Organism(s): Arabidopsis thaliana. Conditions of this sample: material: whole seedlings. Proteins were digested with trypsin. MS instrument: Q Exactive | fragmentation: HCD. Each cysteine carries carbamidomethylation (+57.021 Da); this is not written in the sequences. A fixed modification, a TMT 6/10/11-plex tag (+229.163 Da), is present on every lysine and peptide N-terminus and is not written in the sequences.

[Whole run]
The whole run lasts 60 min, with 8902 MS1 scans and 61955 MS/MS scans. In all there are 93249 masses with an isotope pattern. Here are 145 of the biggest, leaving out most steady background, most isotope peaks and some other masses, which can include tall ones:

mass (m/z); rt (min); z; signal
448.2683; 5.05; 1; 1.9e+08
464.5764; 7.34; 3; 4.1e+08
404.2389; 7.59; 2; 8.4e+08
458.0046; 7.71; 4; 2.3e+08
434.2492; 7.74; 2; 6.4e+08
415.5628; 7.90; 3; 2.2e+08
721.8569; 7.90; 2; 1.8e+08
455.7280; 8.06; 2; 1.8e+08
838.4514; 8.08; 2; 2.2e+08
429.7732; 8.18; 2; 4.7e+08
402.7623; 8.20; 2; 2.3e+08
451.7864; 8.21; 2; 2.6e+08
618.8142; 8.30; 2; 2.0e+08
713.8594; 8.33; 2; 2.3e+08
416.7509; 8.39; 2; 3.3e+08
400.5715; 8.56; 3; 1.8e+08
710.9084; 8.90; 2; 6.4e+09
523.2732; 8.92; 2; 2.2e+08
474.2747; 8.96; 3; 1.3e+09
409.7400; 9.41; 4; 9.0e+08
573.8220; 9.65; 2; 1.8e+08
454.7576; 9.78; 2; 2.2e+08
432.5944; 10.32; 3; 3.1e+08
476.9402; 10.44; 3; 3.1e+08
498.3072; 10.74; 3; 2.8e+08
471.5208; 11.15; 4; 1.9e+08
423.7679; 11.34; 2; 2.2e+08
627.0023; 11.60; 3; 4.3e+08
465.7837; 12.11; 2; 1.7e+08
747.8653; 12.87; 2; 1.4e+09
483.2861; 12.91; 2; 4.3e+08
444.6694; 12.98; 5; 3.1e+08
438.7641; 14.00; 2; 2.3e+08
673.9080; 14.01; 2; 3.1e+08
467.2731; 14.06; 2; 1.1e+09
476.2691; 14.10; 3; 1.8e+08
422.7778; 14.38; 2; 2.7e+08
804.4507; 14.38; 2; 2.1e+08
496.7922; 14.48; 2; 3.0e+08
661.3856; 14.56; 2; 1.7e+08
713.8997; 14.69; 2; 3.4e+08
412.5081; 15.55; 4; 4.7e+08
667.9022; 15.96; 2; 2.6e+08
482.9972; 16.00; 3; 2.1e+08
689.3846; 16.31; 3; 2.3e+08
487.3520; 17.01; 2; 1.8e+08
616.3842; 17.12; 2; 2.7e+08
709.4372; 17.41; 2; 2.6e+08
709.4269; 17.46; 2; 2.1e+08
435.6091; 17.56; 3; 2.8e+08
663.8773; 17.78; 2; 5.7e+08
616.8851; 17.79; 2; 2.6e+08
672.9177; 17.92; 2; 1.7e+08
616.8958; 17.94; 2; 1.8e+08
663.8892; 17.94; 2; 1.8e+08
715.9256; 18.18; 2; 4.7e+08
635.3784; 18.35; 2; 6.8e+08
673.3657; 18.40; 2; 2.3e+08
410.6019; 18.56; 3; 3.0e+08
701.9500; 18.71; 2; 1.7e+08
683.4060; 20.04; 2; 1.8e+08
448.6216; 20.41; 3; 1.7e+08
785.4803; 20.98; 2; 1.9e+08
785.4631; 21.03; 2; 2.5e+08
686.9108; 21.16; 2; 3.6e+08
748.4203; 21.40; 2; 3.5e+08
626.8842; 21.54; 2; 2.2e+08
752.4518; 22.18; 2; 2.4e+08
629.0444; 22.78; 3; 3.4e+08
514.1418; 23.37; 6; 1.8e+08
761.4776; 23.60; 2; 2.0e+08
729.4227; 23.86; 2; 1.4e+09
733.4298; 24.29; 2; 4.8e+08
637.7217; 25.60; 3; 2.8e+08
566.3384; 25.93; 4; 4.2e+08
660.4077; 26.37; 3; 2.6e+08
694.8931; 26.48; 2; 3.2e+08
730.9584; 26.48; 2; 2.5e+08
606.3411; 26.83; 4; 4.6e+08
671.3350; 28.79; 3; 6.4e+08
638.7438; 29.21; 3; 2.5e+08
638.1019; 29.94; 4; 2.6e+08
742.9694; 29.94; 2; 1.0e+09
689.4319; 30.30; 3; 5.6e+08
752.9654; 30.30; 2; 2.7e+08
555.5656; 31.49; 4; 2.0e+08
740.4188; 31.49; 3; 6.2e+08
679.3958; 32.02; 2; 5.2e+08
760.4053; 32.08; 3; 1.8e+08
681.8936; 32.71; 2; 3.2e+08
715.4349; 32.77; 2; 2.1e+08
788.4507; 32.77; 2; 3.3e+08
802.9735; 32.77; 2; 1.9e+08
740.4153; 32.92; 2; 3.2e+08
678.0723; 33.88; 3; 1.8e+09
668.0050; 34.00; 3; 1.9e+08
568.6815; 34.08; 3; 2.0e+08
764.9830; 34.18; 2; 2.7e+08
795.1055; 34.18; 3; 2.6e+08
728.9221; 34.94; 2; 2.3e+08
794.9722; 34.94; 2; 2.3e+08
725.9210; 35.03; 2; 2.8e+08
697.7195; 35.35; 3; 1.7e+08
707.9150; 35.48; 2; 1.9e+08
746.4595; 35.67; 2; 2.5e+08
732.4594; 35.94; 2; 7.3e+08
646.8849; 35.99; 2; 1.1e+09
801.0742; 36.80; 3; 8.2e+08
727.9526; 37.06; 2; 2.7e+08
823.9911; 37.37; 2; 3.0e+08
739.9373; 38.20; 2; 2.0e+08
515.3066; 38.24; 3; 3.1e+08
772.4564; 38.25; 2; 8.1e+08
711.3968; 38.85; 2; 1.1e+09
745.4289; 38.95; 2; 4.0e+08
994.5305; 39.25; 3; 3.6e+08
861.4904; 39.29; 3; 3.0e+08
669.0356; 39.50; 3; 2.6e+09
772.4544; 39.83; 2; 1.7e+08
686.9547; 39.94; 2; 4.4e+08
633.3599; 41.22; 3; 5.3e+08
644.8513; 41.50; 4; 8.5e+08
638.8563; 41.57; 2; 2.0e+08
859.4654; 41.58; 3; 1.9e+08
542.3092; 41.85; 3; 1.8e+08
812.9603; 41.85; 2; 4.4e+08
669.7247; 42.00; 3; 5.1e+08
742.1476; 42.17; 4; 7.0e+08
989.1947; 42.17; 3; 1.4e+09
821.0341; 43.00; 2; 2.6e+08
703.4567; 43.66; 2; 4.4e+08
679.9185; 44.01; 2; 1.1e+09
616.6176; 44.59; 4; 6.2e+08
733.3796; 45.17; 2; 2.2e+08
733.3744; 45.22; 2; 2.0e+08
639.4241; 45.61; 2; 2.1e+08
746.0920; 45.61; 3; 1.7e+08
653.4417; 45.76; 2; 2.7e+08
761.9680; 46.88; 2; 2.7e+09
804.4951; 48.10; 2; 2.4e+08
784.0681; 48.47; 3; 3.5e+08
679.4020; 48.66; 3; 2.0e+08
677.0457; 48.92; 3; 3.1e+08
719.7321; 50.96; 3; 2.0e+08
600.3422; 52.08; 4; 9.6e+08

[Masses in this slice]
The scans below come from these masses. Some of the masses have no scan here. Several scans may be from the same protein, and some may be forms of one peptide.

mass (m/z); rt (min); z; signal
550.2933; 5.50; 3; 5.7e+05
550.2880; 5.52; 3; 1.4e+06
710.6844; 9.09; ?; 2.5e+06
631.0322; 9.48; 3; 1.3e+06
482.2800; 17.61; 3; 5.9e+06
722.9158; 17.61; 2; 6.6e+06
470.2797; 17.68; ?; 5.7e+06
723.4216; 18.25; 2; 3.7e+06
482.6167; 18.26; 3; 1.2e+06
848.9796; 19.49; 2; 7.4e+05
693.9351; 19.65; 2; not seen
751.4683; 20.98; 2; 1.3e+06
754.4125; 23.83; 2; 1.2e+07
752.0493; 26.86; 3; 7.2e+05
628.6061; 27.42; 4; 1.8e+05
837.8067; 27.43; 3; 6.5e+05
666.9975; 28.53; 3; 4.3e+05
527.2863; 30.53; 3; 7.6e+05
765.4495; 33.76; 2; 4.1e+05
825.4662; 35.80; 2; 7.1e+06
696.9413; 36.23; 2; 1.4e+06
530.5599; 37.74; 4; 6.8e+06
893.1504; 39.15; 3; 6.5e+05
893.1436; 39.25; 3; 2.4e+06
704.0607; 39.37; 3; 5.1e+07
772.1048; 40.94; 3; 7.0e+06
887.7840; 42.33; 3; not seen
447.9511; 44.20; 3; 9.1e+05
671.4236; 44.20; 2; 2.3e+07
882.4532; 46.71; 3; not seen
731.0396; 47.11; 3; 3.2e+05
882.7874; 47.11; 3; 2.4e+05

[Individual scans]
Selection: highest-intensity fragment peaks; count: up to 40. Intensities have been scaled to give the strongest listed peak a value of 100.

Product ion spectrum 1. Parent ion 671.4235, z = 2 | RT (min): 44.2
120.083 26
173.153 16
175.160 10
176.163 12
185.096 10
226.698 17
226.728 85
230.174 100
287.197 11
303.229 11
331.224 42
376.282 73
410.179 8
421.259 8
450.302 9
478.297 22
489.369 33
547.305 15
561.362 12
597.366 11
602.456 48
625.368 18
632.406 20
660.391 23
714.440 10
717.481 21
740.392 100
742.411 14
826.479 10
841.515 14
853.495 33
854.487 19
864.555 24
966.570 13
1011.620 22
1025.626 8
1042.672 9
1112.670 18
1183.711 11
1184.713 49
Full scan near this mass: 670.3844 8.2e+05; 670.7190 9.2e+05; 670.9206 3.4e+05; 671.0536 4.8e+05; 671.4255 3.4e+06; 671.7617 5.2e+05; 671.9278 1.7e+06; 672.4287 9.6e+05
Peak labels: 376.282 is y1, 489.369 is y2, 602.456 is y3, 717.481 is y4, 864.555 is y5, 1011.620 is y6, 331.224 is b1, 478.297 is b2, 625.368 is b3, 740.392 is b4, 853.495 is b5, 966.570 is b6, 303.229 is a1, 450.302 is a2, 597.366 is a3, 410.179 is FFD internal, 120.083 is immonium F, 230.174 is tag ion, 854.487 is b5 isotope
ID: TFFDILK
Confidence: 0.99
Other candidates: none found
Protein: Conserved oligomeric Golgi complex subunit 6 (COG6, Q6NMI3)

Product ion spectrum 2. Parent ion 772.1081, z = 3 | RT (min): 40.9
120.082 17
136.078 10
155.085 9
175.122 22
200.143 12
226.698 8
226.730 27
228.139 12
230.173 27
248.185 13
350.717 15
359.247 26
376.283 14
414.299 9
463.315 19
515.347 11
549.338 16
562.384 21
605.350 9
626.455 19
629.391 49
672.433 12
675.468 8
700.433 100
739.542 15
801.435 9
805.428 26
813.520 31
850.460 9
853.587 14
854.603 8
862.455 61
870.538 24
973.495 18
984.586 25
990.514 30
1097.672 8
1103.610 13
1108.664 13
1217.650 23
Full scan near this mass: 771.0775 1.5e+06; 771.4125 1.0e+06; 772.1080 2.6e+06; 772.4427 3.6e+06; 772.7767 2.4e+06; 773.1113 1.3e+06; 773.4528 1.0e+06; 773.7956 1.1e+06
Peak labels: 175.122 is y1, 359.247 is y3, 805.428 is y7, 862.455 is y8, 990.514 is y9, 1103.610 is y10, 1217.650 is y11, 414.299 is b2, 515.347 is b3, 629.391 is b4, 700.433 is b5, 813.520 is b6, 870.538 is b7, 984.586 is b8, 1097.672 is b9, 973.495 is y9-NH3, 672.433 is a5, 155.085 is GP internal, 200.143 is NL-CO internal, 228.139 is NL internal, 136.078 is immonium Y, 230.173 is tag ion
ID: ALTNAIGNLNLQGPYADALR
Confidence: 0.99
Other candidates: none found
Protein: Alpha-glucan phosphorylase 2, cytosolic (PHS2, Q9SD76)

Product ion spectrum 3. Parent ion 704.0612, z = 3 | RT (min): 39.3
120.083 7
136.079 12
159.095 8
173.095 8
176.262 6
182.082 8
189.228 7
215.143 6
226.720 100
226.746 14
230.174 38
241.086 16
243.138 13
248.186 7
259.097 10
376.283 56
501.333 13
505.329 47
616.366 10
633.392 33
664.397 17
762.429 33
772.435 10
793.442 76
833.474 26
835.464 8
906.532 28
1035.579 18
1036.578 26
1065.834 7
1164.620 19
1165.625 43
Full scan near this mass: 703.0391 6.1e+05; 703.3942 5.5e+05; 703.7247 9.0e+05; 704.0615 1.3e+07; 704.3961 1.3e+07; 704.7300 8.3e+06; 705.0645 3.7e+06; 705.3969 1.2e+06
Peak labels: 376.283 is y1, 505.329 is y2, 633.392 is y3, 762.429 is y4, 833.474 is y5, 501.333 is b3, 664.397 is b4, 793.442 is b5, 906.532 is b6, 1035.579 is b7, 1164.620 is b8, 616.366 is y3-NH3, 215.143 is EL-CO internal, 241.086 is EE-H2O internal, 243.138 is EL internal, 259.097 is EE internal, 136.079 is immonium Y, 230.174 is tag ion
ID: TLGYELEEIAEQEK
Confidence: 0.99
Other candidates: none found
Protein: Alpha-glucan phosphorylase 2, cytosolic (PHS2, Q9SD76)

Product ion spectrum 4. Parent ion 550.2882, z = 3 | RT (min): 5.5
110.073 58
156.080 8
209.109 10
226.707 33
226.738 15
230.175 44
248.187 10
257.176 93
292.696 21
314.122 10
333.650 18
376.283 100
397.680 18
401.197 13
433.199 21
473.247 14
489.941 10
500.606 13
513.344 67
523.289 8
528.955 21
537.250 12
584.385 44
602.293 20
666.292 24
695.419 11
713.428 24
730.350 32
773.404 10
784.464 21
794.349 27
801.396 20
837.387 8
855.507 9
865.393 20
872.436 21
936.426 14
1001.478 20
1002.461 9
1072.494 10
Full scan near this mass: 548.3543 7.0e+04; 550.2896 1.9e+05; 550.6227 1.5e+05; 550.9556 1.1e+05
Peak labels: 376.283 is y1, 513.344 is y2, 257.176 is y2²⁺, 584.385 is y3, 292.696 is y3²⁺, 713.428 is y4, 784.464 is y5, 855.507 is y6, 537.250 is b2, 666.292 is b3, 794.349 is b4, 865.393 is b5, 936.426 is b6, 695.419 is y4-H2O, 473.247 is b2-CH4SO, 602.293 is b3-CH4SO, 730.350 is b4-CH4SO, 801.396 is b5-CH4SO, 872.436 is b6-CH4SO, 1001.478 is b7-CH4SO, 837.387 is a5, 528.955 is p-CH4SO³⁺, 209.109 is AH internal, 110.073 is immonium H, 230.175 is tag ion
ID: M[Oxidation]CEQAAEAHK
Confidence: 0.99
Other candidates: none found
Protein: Conserved oligomeric Golgi complex subunit 6 (COG6, Q6NMI3)

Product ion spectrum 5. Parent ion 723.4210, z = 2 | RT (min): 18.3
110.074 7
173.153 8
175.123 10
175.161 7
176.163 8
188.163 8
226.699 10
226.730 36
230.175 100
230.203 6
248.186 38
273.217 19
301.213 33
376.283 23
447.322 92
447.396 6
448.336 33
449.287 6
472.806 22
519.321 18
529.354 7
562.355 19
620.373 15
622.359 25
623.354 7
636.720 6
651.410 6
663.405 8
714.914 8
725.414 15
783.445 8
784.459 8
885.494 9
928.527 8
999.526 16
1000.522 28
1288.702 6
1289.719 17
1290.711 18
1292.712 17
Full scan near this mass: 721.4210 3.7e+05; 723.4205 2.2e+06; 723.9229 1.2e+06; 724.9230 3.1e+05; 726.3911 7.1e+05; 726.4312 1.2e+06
Peak labels: 376.283 is y1, 447.322 is y2, 562.355 is y3, 663.405 is y4, 301.213 is b1, 519.321 is b3, 620.373 is b4, 783.445 is b5, 999.526 is b7, 273.217 is a1, 714.914 is p-NH3²⁺, 230.175 is tag ion
ID: AFATYTN[Deamidated]AK
Confidence: 0.99
Other candidates: none found
Protein: Alpha-glucan phosphorylase 2, cytosolic (PHS2, Q9SD76)

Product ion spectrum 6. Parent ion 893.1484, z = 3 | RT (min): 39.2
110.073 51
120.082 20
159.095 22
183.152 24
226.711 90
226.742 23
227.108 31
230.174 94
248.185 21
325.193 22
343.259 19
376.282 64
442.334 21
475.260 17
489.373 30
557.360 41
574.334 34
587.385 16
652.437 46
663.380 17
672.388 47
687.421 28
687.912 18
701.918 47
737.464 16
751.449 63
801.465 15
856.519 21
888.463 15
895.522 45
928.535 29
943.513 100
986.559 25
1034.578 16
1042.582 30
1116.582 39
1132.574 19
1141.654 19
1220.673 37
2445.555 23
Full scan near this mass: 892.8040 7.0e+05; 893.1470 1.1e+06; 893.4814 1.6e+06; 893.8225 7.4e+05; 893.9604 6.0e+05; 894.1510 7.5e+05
Peak labels: 376.282 is y1, 489.373 is y2, 652.437 is y3, 895.522 is y5, 343.259 is b1, 442.334 is b2, 557.360 is b3, 672.388 is b4, 943.513 is b7, 1042.582 is b8, 1141.654 is b9, 230.174 is tag ion
ID: LVN[Deamidated]DVGDVVNSDPEVNEYLK
Confidence: 0.99
Other candidates: none found
Protein: Alpha-glucan phosphorylase 2, cytosolic (PHS2, Q9SD76)

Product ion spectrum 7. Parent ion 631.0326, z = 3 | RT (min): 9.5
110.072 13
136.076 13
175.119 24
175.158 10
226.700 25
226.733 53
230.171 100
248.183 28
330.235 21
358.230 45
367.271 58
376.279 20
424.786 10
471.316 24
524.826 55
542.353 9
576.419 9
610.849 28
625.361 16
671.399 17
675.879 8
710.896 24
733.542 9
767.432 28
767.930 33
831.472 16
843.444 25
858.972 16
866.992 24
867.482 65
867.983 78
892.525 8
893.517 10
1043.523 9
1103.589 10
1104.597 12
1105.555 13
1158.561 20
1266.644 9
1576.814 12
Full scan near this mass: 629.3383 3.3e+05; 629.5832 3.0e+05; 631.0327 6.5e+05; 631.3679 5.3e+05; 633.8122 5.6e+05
Peak labels: 376.279 is y1, 733.542 is y2, 367.271 is y2²⁺, 424.786 is y3²⁺, 524.826 is y5²⁺, 610.849 is y7²⁺, 710.896 is y9²⁺, 767.432 is y10²⁺, 358.230 is b1, 471.316 is b2, 542.353 is b3, 671.399 is b4, 843.444 is b6, 1043.523 is b8, 1158.561 is b9, 330.235 is a1, 625.361 is p-NH3³⁺, 230.171 is tag ion, 767.930 is y10²⁺ isotope
ID: QIAEGDAEDKK
Confidence: 0.99
Other candidates: none found
Protein: non-specific serine/threonine protein kinase (At5g22840, A0A178UED3)

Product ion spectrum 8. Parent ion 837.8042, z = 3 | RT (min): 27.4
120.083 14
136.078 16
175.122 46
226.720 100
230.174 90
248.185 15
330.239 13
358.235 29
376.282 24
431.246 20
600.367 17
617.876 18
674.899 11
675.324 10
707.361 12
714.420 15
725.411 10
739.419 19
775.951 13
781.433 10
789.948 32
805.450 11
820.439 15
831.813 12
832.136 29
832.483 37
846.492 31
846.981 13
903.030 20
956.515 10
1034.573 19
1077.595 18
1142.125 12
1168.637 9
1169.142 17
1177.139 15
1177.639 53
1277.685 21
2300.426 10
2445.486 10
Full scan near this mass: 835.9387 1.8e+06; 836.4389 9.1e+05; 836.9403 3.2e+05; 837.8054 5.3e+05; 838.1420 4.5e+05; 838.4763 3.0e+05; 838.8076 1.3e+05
Peak labels: 175.122 is y1, 431.246 is y3, 707.361 is y5, 820.439 is y6, 1034.573 is y8, 1277.685 is y10, 956.515 is y13²⁺, 1077.595 is y15²⁺, 358.235 is b1, 600.367 is b3, 714.420 is b4, 617.876 is b6²⁺, 674.899 is b7²⁺, 739.419 is b8²⁺, 789.948 is b9²⁺, 846.492 is b10²⁺, 903.030 is b11²⁺, 1169.142 is b15²⁺, 781.433 is b9-NH3²⁺, 330.239 is a1, 831.813 is p-H2O³⁺, 832.136 is p-NH3³⁺, 120.083 is immonium F, 136.078 is immonium Y, 230.174 is tag ion, 832.483 is p-NH3³⁺ isotope, 846.981 is b10²⁺ isotope
ID: QLENYKNETILFEQQR
Confidence: 0.99
Other candidates: none found
Protein: ATP synthase subunit b, chloroplastic (atpF, P56759)

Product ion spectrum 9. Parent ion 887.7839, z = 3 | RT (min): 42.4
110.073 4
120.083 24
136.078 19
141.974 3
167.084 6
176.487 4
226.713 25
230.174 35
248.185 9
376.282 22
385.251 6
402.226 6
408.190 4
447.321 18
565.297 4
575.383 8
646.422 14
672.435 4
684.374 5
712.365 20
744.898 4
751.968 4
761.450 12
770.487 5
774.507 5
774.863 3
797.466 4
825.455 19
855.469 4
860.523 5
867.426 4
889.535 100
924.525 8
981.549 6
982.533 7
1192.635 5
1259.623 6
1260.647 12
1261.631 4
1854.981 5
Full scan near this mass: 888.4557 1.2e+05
Peak labels: 376.282 is y1, 447.321 is y2, 575.383 is y3, 646.422 is y4, 761.450 is y5, 402.226 is b2, 565.297 is b3, 712.365 is b4, 825.455 is b5, 924.525 is b6, 981.549 is b7, 1259.623 is b9, 684.374 is a4, 797.466 is a5, 120.083 is immonium F, 136.078 is immonium Y, 230.174 is tag ion
ID: GDYFLVGYDFPSYM[Oxidation]DAQAK
Confidence: 0.99
Other candidates: none found
Protein: Alpha-glucan phosphorylase 2, cytosolic (PHS2, Q9SD76)

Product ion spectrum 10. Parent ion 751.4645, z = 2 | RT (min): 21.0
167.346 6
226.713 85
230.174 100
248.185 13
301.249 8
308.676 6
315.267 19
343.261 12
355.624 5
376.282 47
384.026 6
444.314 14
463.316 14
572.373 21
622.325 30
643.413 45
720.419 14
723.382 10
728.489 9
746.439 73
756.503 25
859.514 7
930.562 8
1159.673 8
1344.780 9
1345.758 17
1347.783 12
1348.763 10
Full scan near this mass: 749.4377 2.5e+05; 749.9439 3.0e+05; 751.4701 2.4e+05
Peak labels: 376.282 is y1, 463.316 is y2, 746.439 is y5, 859.514 is y6, 930.562 is y7, 1159.673 is y9, 343.261 is b1, 444.314 is b2, 572.373 is b3, 643.413 is b4, 756.503 is b5, 315.267 is a1, 230.174 is tag ion
ID: LTQAIPGESK
Confidence: 0.99
Other candidates: none found
Protein: UBX domain-containing protein (AXX17_At1g15170, A0A178W5W8)

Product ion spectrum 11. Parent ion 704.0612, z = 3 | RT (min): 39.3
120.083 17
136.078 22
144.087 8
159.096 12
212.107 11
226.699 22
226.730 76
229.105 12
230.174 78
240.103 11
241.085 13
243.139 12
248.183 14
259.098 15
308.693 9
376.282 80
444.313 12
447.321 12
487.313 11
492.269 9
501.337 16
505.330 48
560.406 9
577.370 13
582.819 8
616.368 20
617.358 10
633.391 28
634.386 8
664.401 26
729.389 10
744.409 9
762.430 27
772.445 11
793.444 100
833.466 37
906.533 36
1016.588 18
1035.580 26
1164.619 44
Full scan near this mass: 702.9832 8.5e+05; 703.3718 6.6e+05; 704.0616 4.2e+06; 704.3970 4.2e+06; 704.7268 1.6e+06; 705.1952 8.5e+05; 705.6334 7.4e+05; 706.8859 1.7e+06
The same precursor as scan 3 and at about the same time. Recurring here: that scan's b6, b7, b8, y1, y2, y3, y4 and y5.
Peak labels: 376.282 is y1, 505.330 is y2, 633.391 is y3, 762.430 is y4, 833.466 is y5, 444.313 is b2, 501.337 is b3, 664.401 is b4, 793.444 is b5, 906.533 is b6, 1035.580 is b7, 1164.619 is b8, 487.313 is y2-H2O, 616.368 is y3-NH3, 241.085 is EE-H2O internal, 243.139 is EL internal, 259.098 is EE internal, 136.078 is immonium Y, 230.174 is tag ion, 634.386 is y3 isotope
ID: TLGYELEEIAEQEK
Confidence: 0.99
Other candidates: none found
Protein: Alpha-glucan phosphorylase 2, cytosolic (PHS2, Q9SD76)

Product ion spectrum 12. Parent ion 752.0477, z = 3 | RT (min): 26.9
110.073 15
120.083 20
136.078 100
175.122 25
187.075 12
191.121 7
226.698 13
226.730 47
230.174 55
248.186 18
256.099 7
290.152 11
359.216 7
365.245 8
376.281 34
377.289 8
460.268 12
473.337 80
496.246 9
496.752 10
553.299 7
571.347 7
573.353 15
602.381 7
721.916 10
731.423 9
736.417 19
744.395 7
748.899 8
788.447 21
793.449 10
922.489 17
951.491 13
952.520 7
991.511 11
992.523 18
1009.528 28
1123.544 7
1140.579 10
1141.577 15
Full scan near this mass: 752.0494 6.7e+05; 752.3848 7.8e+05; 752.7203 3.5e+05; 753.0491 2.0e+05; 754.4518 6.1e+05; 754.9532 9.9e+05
Peak labels: 376.281 is y1, 473.337 is y2, 602.381 is y3, 731.423 is y4, 788.447 is y5, 359.216 is b1, 460.268 is b2, 573.353 is b3, 736.417 is b4, 793.449 is b5, 922.489 is b6, 1009.528 is b7, 1140.579 is b8, 991.511 is b7-H2O, 187.075 is GE internal, 136.078 is immonium Y, 230.174 is tag ion, 377.289 is y1 isotope
ID: ETLYGESMYYGEEPK
Confidence: 0.99
Other candidates: none found
Protein: UBX domain-containing protein (AXX17_At1g15170, A0A178W5W8)

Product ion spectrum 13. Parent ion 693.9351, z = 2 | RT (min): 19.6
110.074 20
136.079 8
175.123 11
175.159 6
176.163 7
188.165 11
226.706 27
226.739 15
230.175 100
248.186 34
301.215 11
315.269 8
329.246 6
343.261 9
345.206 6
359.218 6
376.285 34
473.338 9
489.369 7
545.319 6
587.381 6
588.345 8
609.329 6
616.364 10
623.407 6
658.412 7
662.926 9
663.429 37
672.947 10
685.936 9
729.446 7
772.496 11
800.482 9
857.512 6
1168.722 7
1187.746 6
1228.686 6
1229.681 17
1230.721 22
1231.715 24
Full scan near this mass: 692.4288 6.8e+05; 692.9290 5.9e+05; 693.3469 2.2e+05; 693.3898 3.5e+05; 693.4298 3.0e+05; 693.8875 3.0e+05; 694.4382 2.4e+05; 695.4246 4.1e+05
Peak labels: 376.285 is y1, 473.338 is y2, 587.381 is y4, 658.412 is y5, 345.206 is b1, 545.319 is b3, 616.364 is b4, 729.446 is b5, 800.482 is b6, 857.512 is b7, 772.496 is a6, 230.175 is tag ion
ID: DSIALAGGPK
Confidence: 0.99
Other candidates: none found
Protein: Peroxidase 8 (PER8, Q9LNL0)

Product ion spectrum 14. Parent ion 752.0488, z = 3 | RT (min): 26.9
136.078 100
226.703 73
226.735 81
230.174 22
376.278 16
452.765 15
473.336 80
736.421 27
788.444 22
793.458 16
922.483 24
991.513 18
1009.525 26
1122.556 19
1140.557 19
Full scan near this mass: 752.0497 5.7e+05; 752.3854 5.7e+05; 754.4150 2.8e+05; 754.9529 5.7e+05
Same precursor as scan 12 and at about the same time. Recurring here: scan 12's b4, b6, b7, b8, y1, y2 and y5.
Peak labels: 376.278 is y1, 473.336 is y2, 788.444 is y5, 736.421 is b4, 922.483 is b6, 1009.525 is b7, 1140.557 is b8, 991.513 is b7-H2O, 1122.556 is b8-H2O, 136.078 is immonium Y, 230.174 is tag ion
ID: ETLYGESMYYGEEPK
Confidence: 0.99
Other candidates: none found
Protein: UBX domain-containing protein (AXX17_At1g15170, A0A178W5W8)

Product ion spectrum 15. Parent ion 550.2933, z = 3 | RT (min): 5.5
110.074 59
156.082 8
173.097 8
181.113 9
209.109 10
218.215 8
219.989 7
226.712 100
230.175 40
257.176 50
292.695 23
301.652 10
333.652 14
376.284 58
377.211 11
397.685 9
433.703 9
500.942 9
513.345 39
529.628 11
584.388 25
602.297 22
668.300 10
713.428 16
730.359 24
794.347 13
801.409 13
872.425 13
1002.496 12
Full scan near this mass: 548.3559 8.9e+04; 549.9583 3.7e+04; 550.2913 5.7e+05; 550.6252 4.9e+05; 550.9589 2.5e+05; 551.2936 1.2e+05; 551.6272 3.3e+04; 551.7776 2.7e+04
Same precursor as scan 4 and at about the same time. Shared peaks include scan 4's b4, y1, y2, y2²⁺, y3, y3²⁺ and y4.
Peak labels: 376.284 is y1, 513.345 is y2, 257.176 is y2²⁺, 584.388 is y3, 292.695 is y3²⁺, 713.428 is y4, 377.211 is b1, 794.347 is b4, 602.297 is b3-CH4SO, 730.359 is b4-CH4SO, 872.425 is b6-CH4SO, 181.113 is AH-CO internal, 209.109 is AH internal, 110.074 is immonium H, 230.175 is tag ion
ID: M[Oxidation]CEQAAEAHK
Confidence: 0.90
Other candidates: none found
Protein: Conserved oligomeric Golgi complex subunit 6 (COG6, Q6NMI3)

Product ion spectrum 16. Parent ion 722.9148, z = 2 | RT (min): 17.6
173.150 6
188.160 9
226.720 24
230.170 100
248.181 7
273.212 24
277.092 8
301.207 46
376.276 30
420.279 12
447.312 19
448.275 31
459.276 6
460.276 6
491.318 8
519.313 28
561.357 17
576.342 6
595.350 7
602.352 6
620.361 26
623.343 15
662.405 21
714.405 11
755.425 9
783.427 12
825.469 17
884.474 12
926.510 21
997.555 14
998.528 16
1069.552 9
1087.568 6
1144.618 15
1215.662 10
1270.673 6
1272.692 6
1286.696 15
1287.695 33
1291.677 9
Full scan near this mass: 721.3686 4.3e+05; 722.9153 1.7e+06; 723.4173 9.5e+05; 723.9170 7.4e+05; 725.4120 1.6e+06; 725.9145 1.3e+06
Relative to scan 5, the neutral mass is about 1.01 Da lighter. Recurring here: that scan's b1, b3, b4, b5, y1 and y2. Shifted by that mass: scan 5's b7 to 998.528, y4 to 662.405.
Peak labels: 376.276 is y1, 447.312 is y2, 561.357 is y3, 662.405 is y4, 825.469 is y5, 926.510 is y6, 997.555 is y7, 1144.618 is y8, 301.207 is b1, 448.275 is b2, 519.313 is b3, 620.361 is b4, 783.427 is b5, 884.474 is b6, 998.528 is b7, 1069.552 is b8, 602.352 is b4-H2O, 273.212 is a1, 420.279 is a2, 491.318 is a3, 755.425 is a5, 714.405 is p-NH3²⁺, 230.170 is tag ion
ID: AFATYTNAK
Confidence: 0.90
Other candidates: none found
Protein: Alpha-glucan phosphorylase 2, cytosolic (PHS2, Q9SD76)

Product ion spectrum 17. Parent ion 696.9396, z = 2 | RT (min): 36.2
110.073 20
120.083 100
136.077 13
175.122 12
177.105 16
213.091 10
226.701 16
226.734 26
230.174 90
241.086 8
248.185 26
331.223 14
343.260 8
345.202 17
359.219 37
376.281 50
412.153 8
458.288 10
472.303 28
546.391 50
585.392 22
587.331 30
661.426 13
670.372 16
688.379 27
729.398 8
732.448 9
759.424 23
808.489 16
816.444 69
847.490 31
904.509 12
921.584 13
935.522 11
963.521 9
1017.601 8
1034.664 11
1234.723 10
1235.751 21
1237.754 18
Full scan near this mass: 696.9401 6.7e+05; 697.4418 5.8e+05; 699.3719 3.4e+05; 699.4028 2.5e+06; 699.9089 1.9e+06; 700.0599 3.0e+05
Peak labels: 376.281 is y1, 546.391 is y3, 661.426 is y4, 808.489 is y5, 921.584 is y6, 1034.664 is y7, 359.219 is b1, 472.303 is b2, 585.392 is b3, 732.448 is b4, 847.490 is b5, 904.509 is b6, 1017.601 is b7, 331.223 is a1, 120.083 is immonium F, 230.174 is tag ion
ID: ELLFDGIK
Confidence: 0.99
Other candidates: none found
Protein: Copper-transporting ATPase PAA2, chloroplastic (PAA2, B9DFX7)

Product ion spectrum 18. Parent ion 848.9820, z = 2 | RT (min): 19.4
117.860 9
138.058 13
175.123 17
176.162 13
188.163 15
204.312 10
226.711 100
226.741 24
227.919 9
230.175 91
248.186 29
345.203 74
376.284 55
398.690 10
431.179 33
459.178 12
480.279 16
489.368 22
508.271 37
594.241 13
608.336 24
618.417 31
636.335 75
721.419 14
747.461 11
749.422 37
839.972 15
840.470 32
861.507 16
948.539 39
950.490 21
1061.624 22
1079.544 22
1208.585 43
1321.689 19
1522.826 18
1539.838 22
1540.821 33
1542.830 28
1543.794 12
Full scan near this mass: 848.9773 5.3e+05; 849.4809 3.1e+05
Peak labels: 376.284 is y1, 489.368 is y2, 618.417 is y3, 747.461 is y4, 861.507 is y5, 948.539 is y6, 1061.624 is y7, 345.203 is b1, 508.271 is b2, 636.335 is b3, 749.422 is b4, 950.490 is b6, 1079.544 is b7, 1208.585 is b8, 1321.689 is b9, 480.279 is a2, 608.336 is a3, 721.419 is a4, 839.972 is p-H2O²⁺, 840.470 is p-NH3²⁺, 230.175 is tag ion
ID: DYQLSNEEIK
Confidence: 0.99
Other candidates: none found
Protein: Conserved oligomeric Golgi complex subunit 6 (COG6, Q6NMI3)

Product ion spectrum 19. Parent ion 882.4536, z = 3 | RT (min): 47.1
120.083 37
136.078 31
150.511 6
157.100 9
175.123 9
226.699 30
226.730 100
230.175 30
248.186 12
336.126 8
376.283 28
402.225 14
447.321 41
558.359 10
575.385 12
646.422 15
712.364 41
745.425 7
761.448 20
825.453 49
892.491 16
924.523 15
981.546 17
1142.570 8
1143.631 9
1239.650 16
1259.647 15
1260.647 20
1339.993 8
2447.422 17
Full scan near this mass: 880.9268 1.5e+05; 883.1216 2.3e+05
Compared with scan 9, this peptide measures about 15.99 Da lighter. The peaks in common include scan 9's b6, b7, b9, y1, y2, y3, y4 and y5.
Peak labels: 376.283 is y1, 447.321 is y2, 575.385 is y3, 646.422 is y4, 761.448 is y5, 892.491 is y6, 1239.650 is y9, 402.225 is b2, 712.364 is b4, 825.453 is b5, 924.523 is b6, 981.546 is b7, 1259.647 is b9, 558.359 is y3-NH3, 157.100 is VG internal, 336.126 is GYD internal, 120.083 is immonium F, 136.078 is immonium Y, 230.175 is tag ion, 1260.647 is b9 isotope
ID: GDYFLVGYDFPSYMDAQAK
Confidence: 0.99
Other candidates: none found
Protein: Alpha-glucan phosphorylase 2, cytosolic (PHS2, Q9SD76)

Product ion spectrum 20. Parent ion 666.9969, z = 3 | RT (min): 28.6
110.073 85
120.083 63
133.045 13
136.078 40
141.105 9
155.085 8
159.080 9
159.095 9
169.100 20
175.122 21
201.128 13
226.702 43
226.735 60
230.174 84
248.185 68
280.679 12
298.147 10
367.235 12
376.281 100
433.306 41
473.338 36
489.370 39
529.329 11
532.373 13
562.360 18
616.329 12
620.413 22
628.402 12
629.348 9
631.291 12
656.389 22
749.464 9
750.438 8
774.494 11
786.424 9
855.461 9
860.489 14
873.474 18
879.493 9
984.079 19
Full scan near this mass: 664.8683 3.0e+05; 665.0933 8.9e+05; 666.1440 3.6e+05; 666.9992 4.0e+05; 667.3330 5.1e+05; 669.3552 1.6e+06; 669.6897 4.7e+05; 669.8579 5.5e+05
Peak labels: no assignments
ID: no peptide assigned

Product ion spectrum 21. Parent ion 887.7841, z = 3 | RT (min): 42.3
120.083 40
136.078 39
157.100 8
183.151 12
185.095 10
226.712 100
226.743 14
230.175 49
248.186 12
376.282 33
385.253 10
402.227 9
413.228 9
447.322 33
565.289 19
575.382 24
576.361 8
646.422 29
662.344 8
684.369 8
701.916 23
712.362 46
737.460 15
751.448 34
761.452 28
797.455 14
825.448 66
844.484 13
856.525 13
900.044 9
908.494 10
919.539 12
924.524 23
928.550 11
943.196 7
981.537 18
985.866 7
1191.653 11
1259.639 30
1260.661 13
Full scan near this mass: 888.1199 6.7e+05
The same precursor as scan 9 and at about the same time. The peaks in common include that scan's b6, b7, b9, y1, y2, y3, y4 and y5.
Peak labels: 376.282 is y1, 447.322 is y2, 575.382 is y3, 646.422 is y4, 761.452 is y5, 908.494 is y6, 402.227 is b2, 565.289 is b3, 712.362 is b4, 825.448 is b5, 924.524 is b6, 981.537 is b7, 1259.639 is b9, 844.484 is y6-CH4SO, 1191.653 is y9-CH4SO, 684.369 is a4, 797.455 is a5, 157.100 is VG internal, 185.095 is PS internal, 120.083 is immonium F, 136.078 is immonium Y, 230.175 is tag ion, 1260.661 is b9 isotope
ID: GDYFLVGYDFPSYM[Oxidation]DAQAK
Confidence: 0.99
Other candidates: none found
Protein: Alpha-glucan phosphorylase 2, cytosolic (PHS2, Q9SD76)

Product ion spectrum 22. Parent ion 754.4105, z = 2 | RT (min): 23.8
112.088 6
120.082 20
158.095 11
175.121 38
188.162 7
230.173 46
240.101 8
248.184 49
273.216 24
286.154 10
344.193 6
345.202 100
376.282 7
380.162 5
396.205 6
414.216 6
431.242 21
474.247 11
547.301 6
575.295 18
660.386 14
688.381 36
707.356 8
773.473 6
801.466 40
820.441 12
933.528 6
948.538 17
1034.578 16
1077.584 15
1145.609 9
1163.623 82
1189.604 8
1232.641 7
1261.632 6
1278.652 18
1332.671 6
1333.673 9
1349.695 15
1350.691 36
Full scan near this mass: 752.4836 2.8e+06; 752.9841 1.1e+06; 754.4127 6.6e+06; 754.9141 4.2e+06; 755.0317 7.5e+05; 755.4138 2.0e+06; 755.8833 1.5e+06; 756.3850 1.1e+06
Against scan 8, the neutral mass is about 1003.58 Da lighter. Shared peaks include that scan's y1, y3, y5, y6 and y8.
Peak labels: 175.121 is y1, 431.242 is y3, 707.356 is y5, 820.441 is y6, 933.528 is y7, 1034.578 is y8, 1163.623 is y9, 345.202 is b1, 474.247 is b2, 575.295 is b3, 688.381 is b4, 801.466 is b5, 948.538 is b6, 1077.584 is b7, 158.095 is y1-NH3, 286.154 is y2-NH3, 414.216 is y3-NH3, 1145.609 is y9-H2O, 547.301 is a3, 660.386 is a4, 773.473 is a5, 112.088 is immonium R-NH3, 120.082 is immonium F, 230.173 is tag ion
ID: N[Deamidated]ETILFEQQR
Confidence: 0.99
Other candidates: none found
Protein: ATP synthase subunit b, chloroplastic (atpF, P56759)

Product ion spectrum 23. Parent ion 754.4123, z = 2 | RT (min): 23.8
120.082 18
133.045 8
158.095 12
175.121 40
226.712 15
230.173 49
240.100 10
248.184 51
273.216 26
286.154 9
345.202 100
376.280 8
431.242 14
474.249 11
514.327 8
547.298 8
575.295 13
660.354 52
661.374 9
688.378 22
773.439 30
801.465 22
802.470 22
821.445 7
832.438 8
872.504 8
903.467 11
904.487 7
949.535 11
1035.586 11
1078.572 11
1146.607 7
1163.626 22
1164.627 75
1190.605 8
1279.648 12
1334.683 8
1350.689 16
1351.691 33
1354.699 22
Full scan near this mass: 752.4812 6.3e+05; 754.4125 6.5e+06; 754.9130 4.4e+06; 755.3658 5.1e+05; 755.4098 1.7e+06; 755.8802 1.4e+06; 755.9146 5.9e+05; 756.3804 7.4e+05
The same precursor as scan 22 and at about the same time. The peaks in common include that scan's b1, b2, b3, b4, b5, y1, y3 and y9.
Peak labels: 175.121 is y1, 431.242 is y3, 1163.626 is y9, 345.202 is b1, 474.249 is b2, 575.295 is b3, 688.378 is b4, 801.465 is b5, 158.095 is y1-NH3, 286.154 is y2-NH3, 1146.607 is y9-NH3, 547.298 is a3, 120.082 is immonium F, 230.173 is tag ion, 802.470 is b5 isotope
ID: N[Deamidated]ETILFEQQR
Confidence: 0.99
Other candidates: none found
Protein: ATP synthase subunit b, chloroplastic (atpF, P56759)

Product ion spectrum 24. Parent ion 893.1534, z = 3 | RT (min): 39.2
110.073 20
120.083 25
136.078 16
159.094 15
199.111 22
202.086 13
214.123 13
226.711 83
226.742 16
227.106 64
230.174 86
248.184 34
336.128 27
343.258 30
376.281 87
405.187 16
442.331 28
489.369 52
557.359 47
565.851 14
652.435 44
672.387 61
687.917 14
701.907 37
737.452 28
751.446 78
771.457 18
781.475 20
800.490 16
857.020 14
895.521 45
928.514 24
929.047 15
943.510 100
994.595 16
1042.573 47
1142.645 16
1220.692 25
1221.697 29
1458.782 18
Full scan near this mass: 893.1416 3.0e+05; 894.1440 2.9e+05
The same precursor as scan 6 and at about the same time. Shared peaks include scan 6's b3, b4, b7, b8, y1, y2, y3 and y5.
Peak labels: 376.281 is y1, 489.369 is y2, 652.435 is y3, 781.475 is y4, 895.521 is y5, 994.595 is y6, 1220.692 is y8, 343.258 is b1, 442.331 is b2, 557.359 is b3, 672.387 is b4, 771.457 is b5, 943.510 is b7, 1042.573 is b8, 199.111 is PE-CO internal, 202.086 is NS internal, 214.123 is VN internal, 227.106 is PE internal, 136.078 is immonium Y, 230.174 is tag ion, 1221.697 is y8 isotope
ID: LVN[Deamidated]DVGDVVNSDPEVNEYLK
Confidence: 0.99
Other candidates: none found
Protein: Alpha-glucan phosphorylase 2, cytosolic (PHS2, Q9SD76)

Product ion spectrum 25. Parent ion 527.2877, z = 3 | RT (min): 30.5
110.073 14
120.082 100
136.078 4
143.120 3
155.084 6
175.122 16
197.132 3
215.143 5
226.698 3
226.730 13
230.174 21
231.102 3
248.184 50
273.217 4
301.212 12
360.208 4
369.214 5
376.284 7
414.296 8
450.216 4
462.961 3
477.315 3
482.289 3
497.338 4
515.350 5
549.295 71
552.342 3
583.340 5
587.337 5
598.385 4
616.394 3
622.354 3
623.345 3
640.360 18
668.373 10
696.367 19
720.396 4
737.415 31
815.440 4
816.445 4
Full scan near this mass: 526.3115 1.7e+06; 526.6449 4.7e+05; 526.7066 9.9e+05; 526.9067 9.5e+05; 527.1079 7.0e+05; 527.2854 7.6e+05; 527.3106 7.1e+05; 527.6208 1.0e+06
Peak labels: 175.122 is y1, 482.289 is y4, 583.340 is y5, 640.360 is y6, 737.415 is y7, 369.214 is y7²⁺, 549.295 is b3, 696.367 is b4, 622.354 is y6-H2O, 720.396 is y7-NH3, 360.208 is y7-H2O²⁺, 668.373 is a4, 155.084 is PG internal, 450.216 is PGTGH internal, 110.073 is immonium H, 120.082 is immonium F, 230.174 is tag ion
ID: FGDFFPGTGHIR
Confidence: 0.99
Other candidates: none found
Protein: hypothetical protein (AT9943_LOCUS22923, A0A7G2FIF1)

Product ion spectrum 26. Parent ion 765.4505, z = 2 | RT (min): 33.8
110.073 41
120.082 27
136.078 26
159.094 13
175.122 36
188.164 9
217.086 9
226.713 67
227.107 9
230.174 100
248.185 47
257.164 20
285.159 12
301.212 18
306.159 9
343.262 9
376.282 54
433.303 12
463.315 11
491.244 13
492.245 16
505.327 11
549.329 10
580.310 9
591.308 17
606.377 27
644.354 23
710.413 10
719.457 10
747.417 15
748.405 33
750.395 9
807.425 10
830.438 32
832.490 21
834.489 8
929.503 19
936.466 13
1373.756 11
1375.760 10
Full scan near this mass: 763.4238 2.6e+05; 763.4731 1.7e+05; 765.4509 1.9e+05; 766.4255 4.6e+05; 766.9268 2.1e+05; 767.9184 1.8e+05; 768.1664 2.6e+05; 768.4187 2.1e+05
Peak labels: 376.282 is y1, 463.315 is y2, 834.489 is y5, 301.212 is b1, 549.329 is b3, 120.082 is immonium F, 230.174 is tag ion
ID: AFTFEELSK
Confidence: 0.99
Other candidates: none found
Protein: Probable leucine-rich repeat receptor-like protein kinase At5g49770 (At5g49770, Q9LT96)
Another precursor seems to contribute: EVYEGEVTELSPEETESLTGGYGK, 4+, precursor 766.15. Ions: 433.303 is y2, 710.413 is y5, 750.395 is b4, 807.425 is b5, 936.466 is b6

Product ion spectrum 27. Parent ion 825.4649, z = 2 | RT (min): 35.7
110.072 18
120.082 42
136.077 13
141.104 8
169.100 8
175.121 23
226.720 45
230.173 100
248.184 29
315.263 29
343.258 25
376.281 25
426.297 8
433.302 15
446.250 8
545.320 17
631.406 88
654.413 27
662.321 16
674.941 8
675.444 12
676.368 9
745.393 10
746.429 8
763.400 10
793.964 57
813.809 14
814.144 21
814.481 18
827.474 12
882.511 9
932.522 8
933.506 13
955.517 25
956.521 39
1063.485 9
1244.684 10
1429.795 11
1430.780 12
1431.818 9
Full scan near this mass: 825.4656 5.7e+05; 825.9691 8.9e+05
Peak labels: 376.281 is y1, 433.302 is y2, 631.406 is y4, 746.429 is y5, 932.522 is y6, 343.258 is b1, 426.297 is b2-CH4SO, 654.413 is b4-CH4SO, 955.517 is b6-CH4SO, 315.263 is a1, 230.173 is tag ion
ID: IM[Oxidation]LDWDPTGK
Confidence: 0.99
Other candidates: none found
Protein: Small ribosomal subunit protein uS3z (RPS3A, Q9SIP7)

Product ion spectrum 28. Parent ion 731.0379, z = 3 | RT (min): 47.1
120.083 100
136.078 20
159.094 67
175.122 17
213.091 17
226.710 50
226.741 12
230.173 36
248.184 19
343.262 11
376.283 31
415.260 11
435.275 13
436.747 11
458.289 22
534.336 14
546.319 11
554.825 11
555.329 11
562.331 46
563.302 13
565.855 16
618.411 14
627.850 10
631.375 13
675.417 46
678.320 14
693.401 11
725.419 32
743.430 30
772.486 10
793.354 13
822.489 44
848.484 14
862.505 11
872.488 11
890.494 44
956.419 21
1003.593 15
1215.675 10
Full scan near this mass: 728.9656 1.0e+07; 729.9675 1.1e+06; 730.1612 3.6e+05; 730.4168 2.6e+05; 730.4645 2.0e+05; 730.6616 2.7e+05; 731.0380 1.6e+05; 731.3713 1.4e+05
Peak labels: 175.122 is y1, 678.320 is y6, 793.354 is y7, 956.419 is y8, 415.260 is b2, 562.331 is b3, 675.417 is b4, 822.489 is b5, 534.336 is a3, 120.083 is immonium F, 136.078 is immonium Y, 159.094 is immonium W, 230.173 is tag ion
ID: ANFIFWQVYDDTTEGR
Confidence: 0.99
Other candidates: none found
Protein: UBX domain-containing protein (AXX17_At1g15170, A0A178W5W8)

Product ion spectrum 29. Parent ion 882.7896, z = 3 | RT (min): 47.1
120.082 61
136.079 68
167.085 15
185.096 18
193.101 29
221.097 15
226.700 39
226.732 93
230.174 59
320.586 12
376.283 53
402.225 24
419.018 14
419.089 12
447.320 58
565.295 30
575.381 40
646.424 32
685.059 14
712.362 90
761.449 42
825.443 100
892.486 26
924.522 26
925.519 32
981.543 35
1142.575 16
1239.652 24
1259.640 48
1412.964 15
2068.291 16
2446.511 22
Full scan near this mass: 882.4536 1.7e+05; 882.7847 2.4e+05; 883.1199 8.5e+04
Peak labels: 376.283 is y1, 447.320 is y2, 575.381 is y3, 646.424 is y4, 761.449 is y5, 892.486 is y6, 1142.575 is y8, 1239.652 is y9, 402.225 is b2, 565.295 is b3, 712.362 is b4, 825.443 is b5, 924.522 is b6, 981.543 is b7, 1259.640 is b9, 167.085 is PS-H2O internal, 185.096 is PS internal, 193.101 is GY-CO internal, 221.097 is GY internal, 120.082 is immonium F, 136.079 is immonium Y, 230.174 is tag ion, 925.519 is b6 isotope
ID: GDYFLVGYDFPSYMDAQAK at M+1
Confidence: 0.99
Other candidates: none found
Protein: Alpha-glucan phosphorylase 2, cytosolic (PHS2, Q9SD76)

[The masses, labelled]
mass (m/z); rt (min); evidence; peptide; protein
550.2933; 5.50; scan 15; M[Oxidation]CEQAAEAHK; COG6
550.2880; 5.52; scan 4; M[Oxidation]CEQAAEAHK; COG6
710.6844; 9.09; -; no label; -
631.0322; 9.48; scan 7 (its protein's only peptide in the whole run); QIAEGDAEDKK; non-specific serine/threonine protein kinase (A0A178UED3) (rests on one peptide)
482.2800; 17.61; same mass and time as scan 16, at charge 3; AFATYTNAK; PHS2
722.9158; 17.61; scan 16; AFATYTNAK; PHS2
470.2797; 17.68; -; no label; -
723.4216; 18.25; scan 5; AFATYTN[Deamidated]AK; PHS2
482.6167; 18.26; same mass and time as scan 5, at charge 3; AFATYTN[Deamidated]AK; PHS2
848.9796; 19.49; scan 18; DYQLSNEEIK; COG6
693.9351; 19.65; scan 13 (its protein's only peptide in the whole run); DSIALAGGPK; PER8 (rests on one peptide)
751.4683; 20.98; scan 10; LTQAIPGESK; UBX domain-containing protein (A0A178W5W8)
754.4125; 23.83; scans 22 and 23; N[Deamidated]ETILFEQQR; atpF
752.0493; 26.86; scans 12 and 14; ETLYGESMYYGEEPK; UBX domain-containing protein (A0A178W5W8)
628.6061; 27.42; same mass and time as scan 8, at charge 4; QLENYKNETILFEQQR; atpF
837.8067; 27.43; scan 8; QLENYKNETILFEQQR; atpF
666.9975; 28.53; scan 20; no label; -
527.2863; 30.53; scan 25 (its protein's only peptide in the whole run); FGDFFPGTGHIR; hypothetical protein (A0A7G2FIF1) (rests on one peptide)
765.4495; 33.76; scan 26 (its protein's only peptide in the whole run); AFTFEELSK; At5g49770 (rests on one peptide)
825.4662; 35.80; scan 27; IM[Oxidation]LDWDPTGK; RPS3A
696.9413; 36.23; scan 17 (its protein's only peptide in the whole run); ELLFDGIK; PAA2 (rests on one peptide)
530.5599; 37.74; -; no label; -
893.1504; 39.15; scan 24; LVN[Deamidated]DVGDVVNSDPEVNEYLK; PHS2
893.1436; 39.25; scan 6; LVN[Deamidated]DVGDVVNSDPEVNEYLK; PHS2
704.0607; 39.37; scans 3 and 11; TLGYELEEIAEQEK; PHS2
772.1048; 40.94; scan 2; ALTNAIGNLNLQGPYADALR; PHS2
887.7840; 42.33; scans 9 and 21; GDYFLVGYDFPSYM[Oxidation]DAQAK; PHS2
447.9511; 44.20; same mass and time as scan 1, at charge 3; TFFDILK; COG6
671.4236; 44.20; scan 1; TFFDILK; COG6
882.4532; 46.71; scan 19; GDYFLVGYDFPSYMDAQAK; PHS2
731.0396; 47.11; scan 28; ANFIFWQVYDDTTEGR; UBX domain-containing protein (A0A178W5W8)
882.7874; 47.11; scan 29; GDYFLVGYDFPSYMDAQAK at M+1; PHS2

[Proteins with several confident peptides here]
- Scans 1, 4, 15 and 18: 3 peptides of Conserved oligomeric Golgi complex subunit 6 (COG6, Q6NMI3). These scans cover residues 134-143, 400-406 and 471-480 of its 680 residues.
- Scans 2, 3, 5, 6, 9, 11, 16, 19, 21, 24 and 29: 5 peptides of Alpha-glucan phosphorylase 2, cytosolic (PHS2, Q9SD76). These scans cover residues 97-130, 616-624, 629-648 and 776-794 of its 841 residues.
- Scans 8, 22 and 23: 2 peptides of ATP synthase subunit b, chloroplastic (atpF, P56759). These scans cover residues 120-135 of its 184 residues.
- Scans 10, 12, 14 and 28: 3 peptides of UBX domain-containing protein (AXX17_At1g15170, A0A178W5W8). These scans cover residues 103-117, 211-226 and 413-422 of its 447 residues.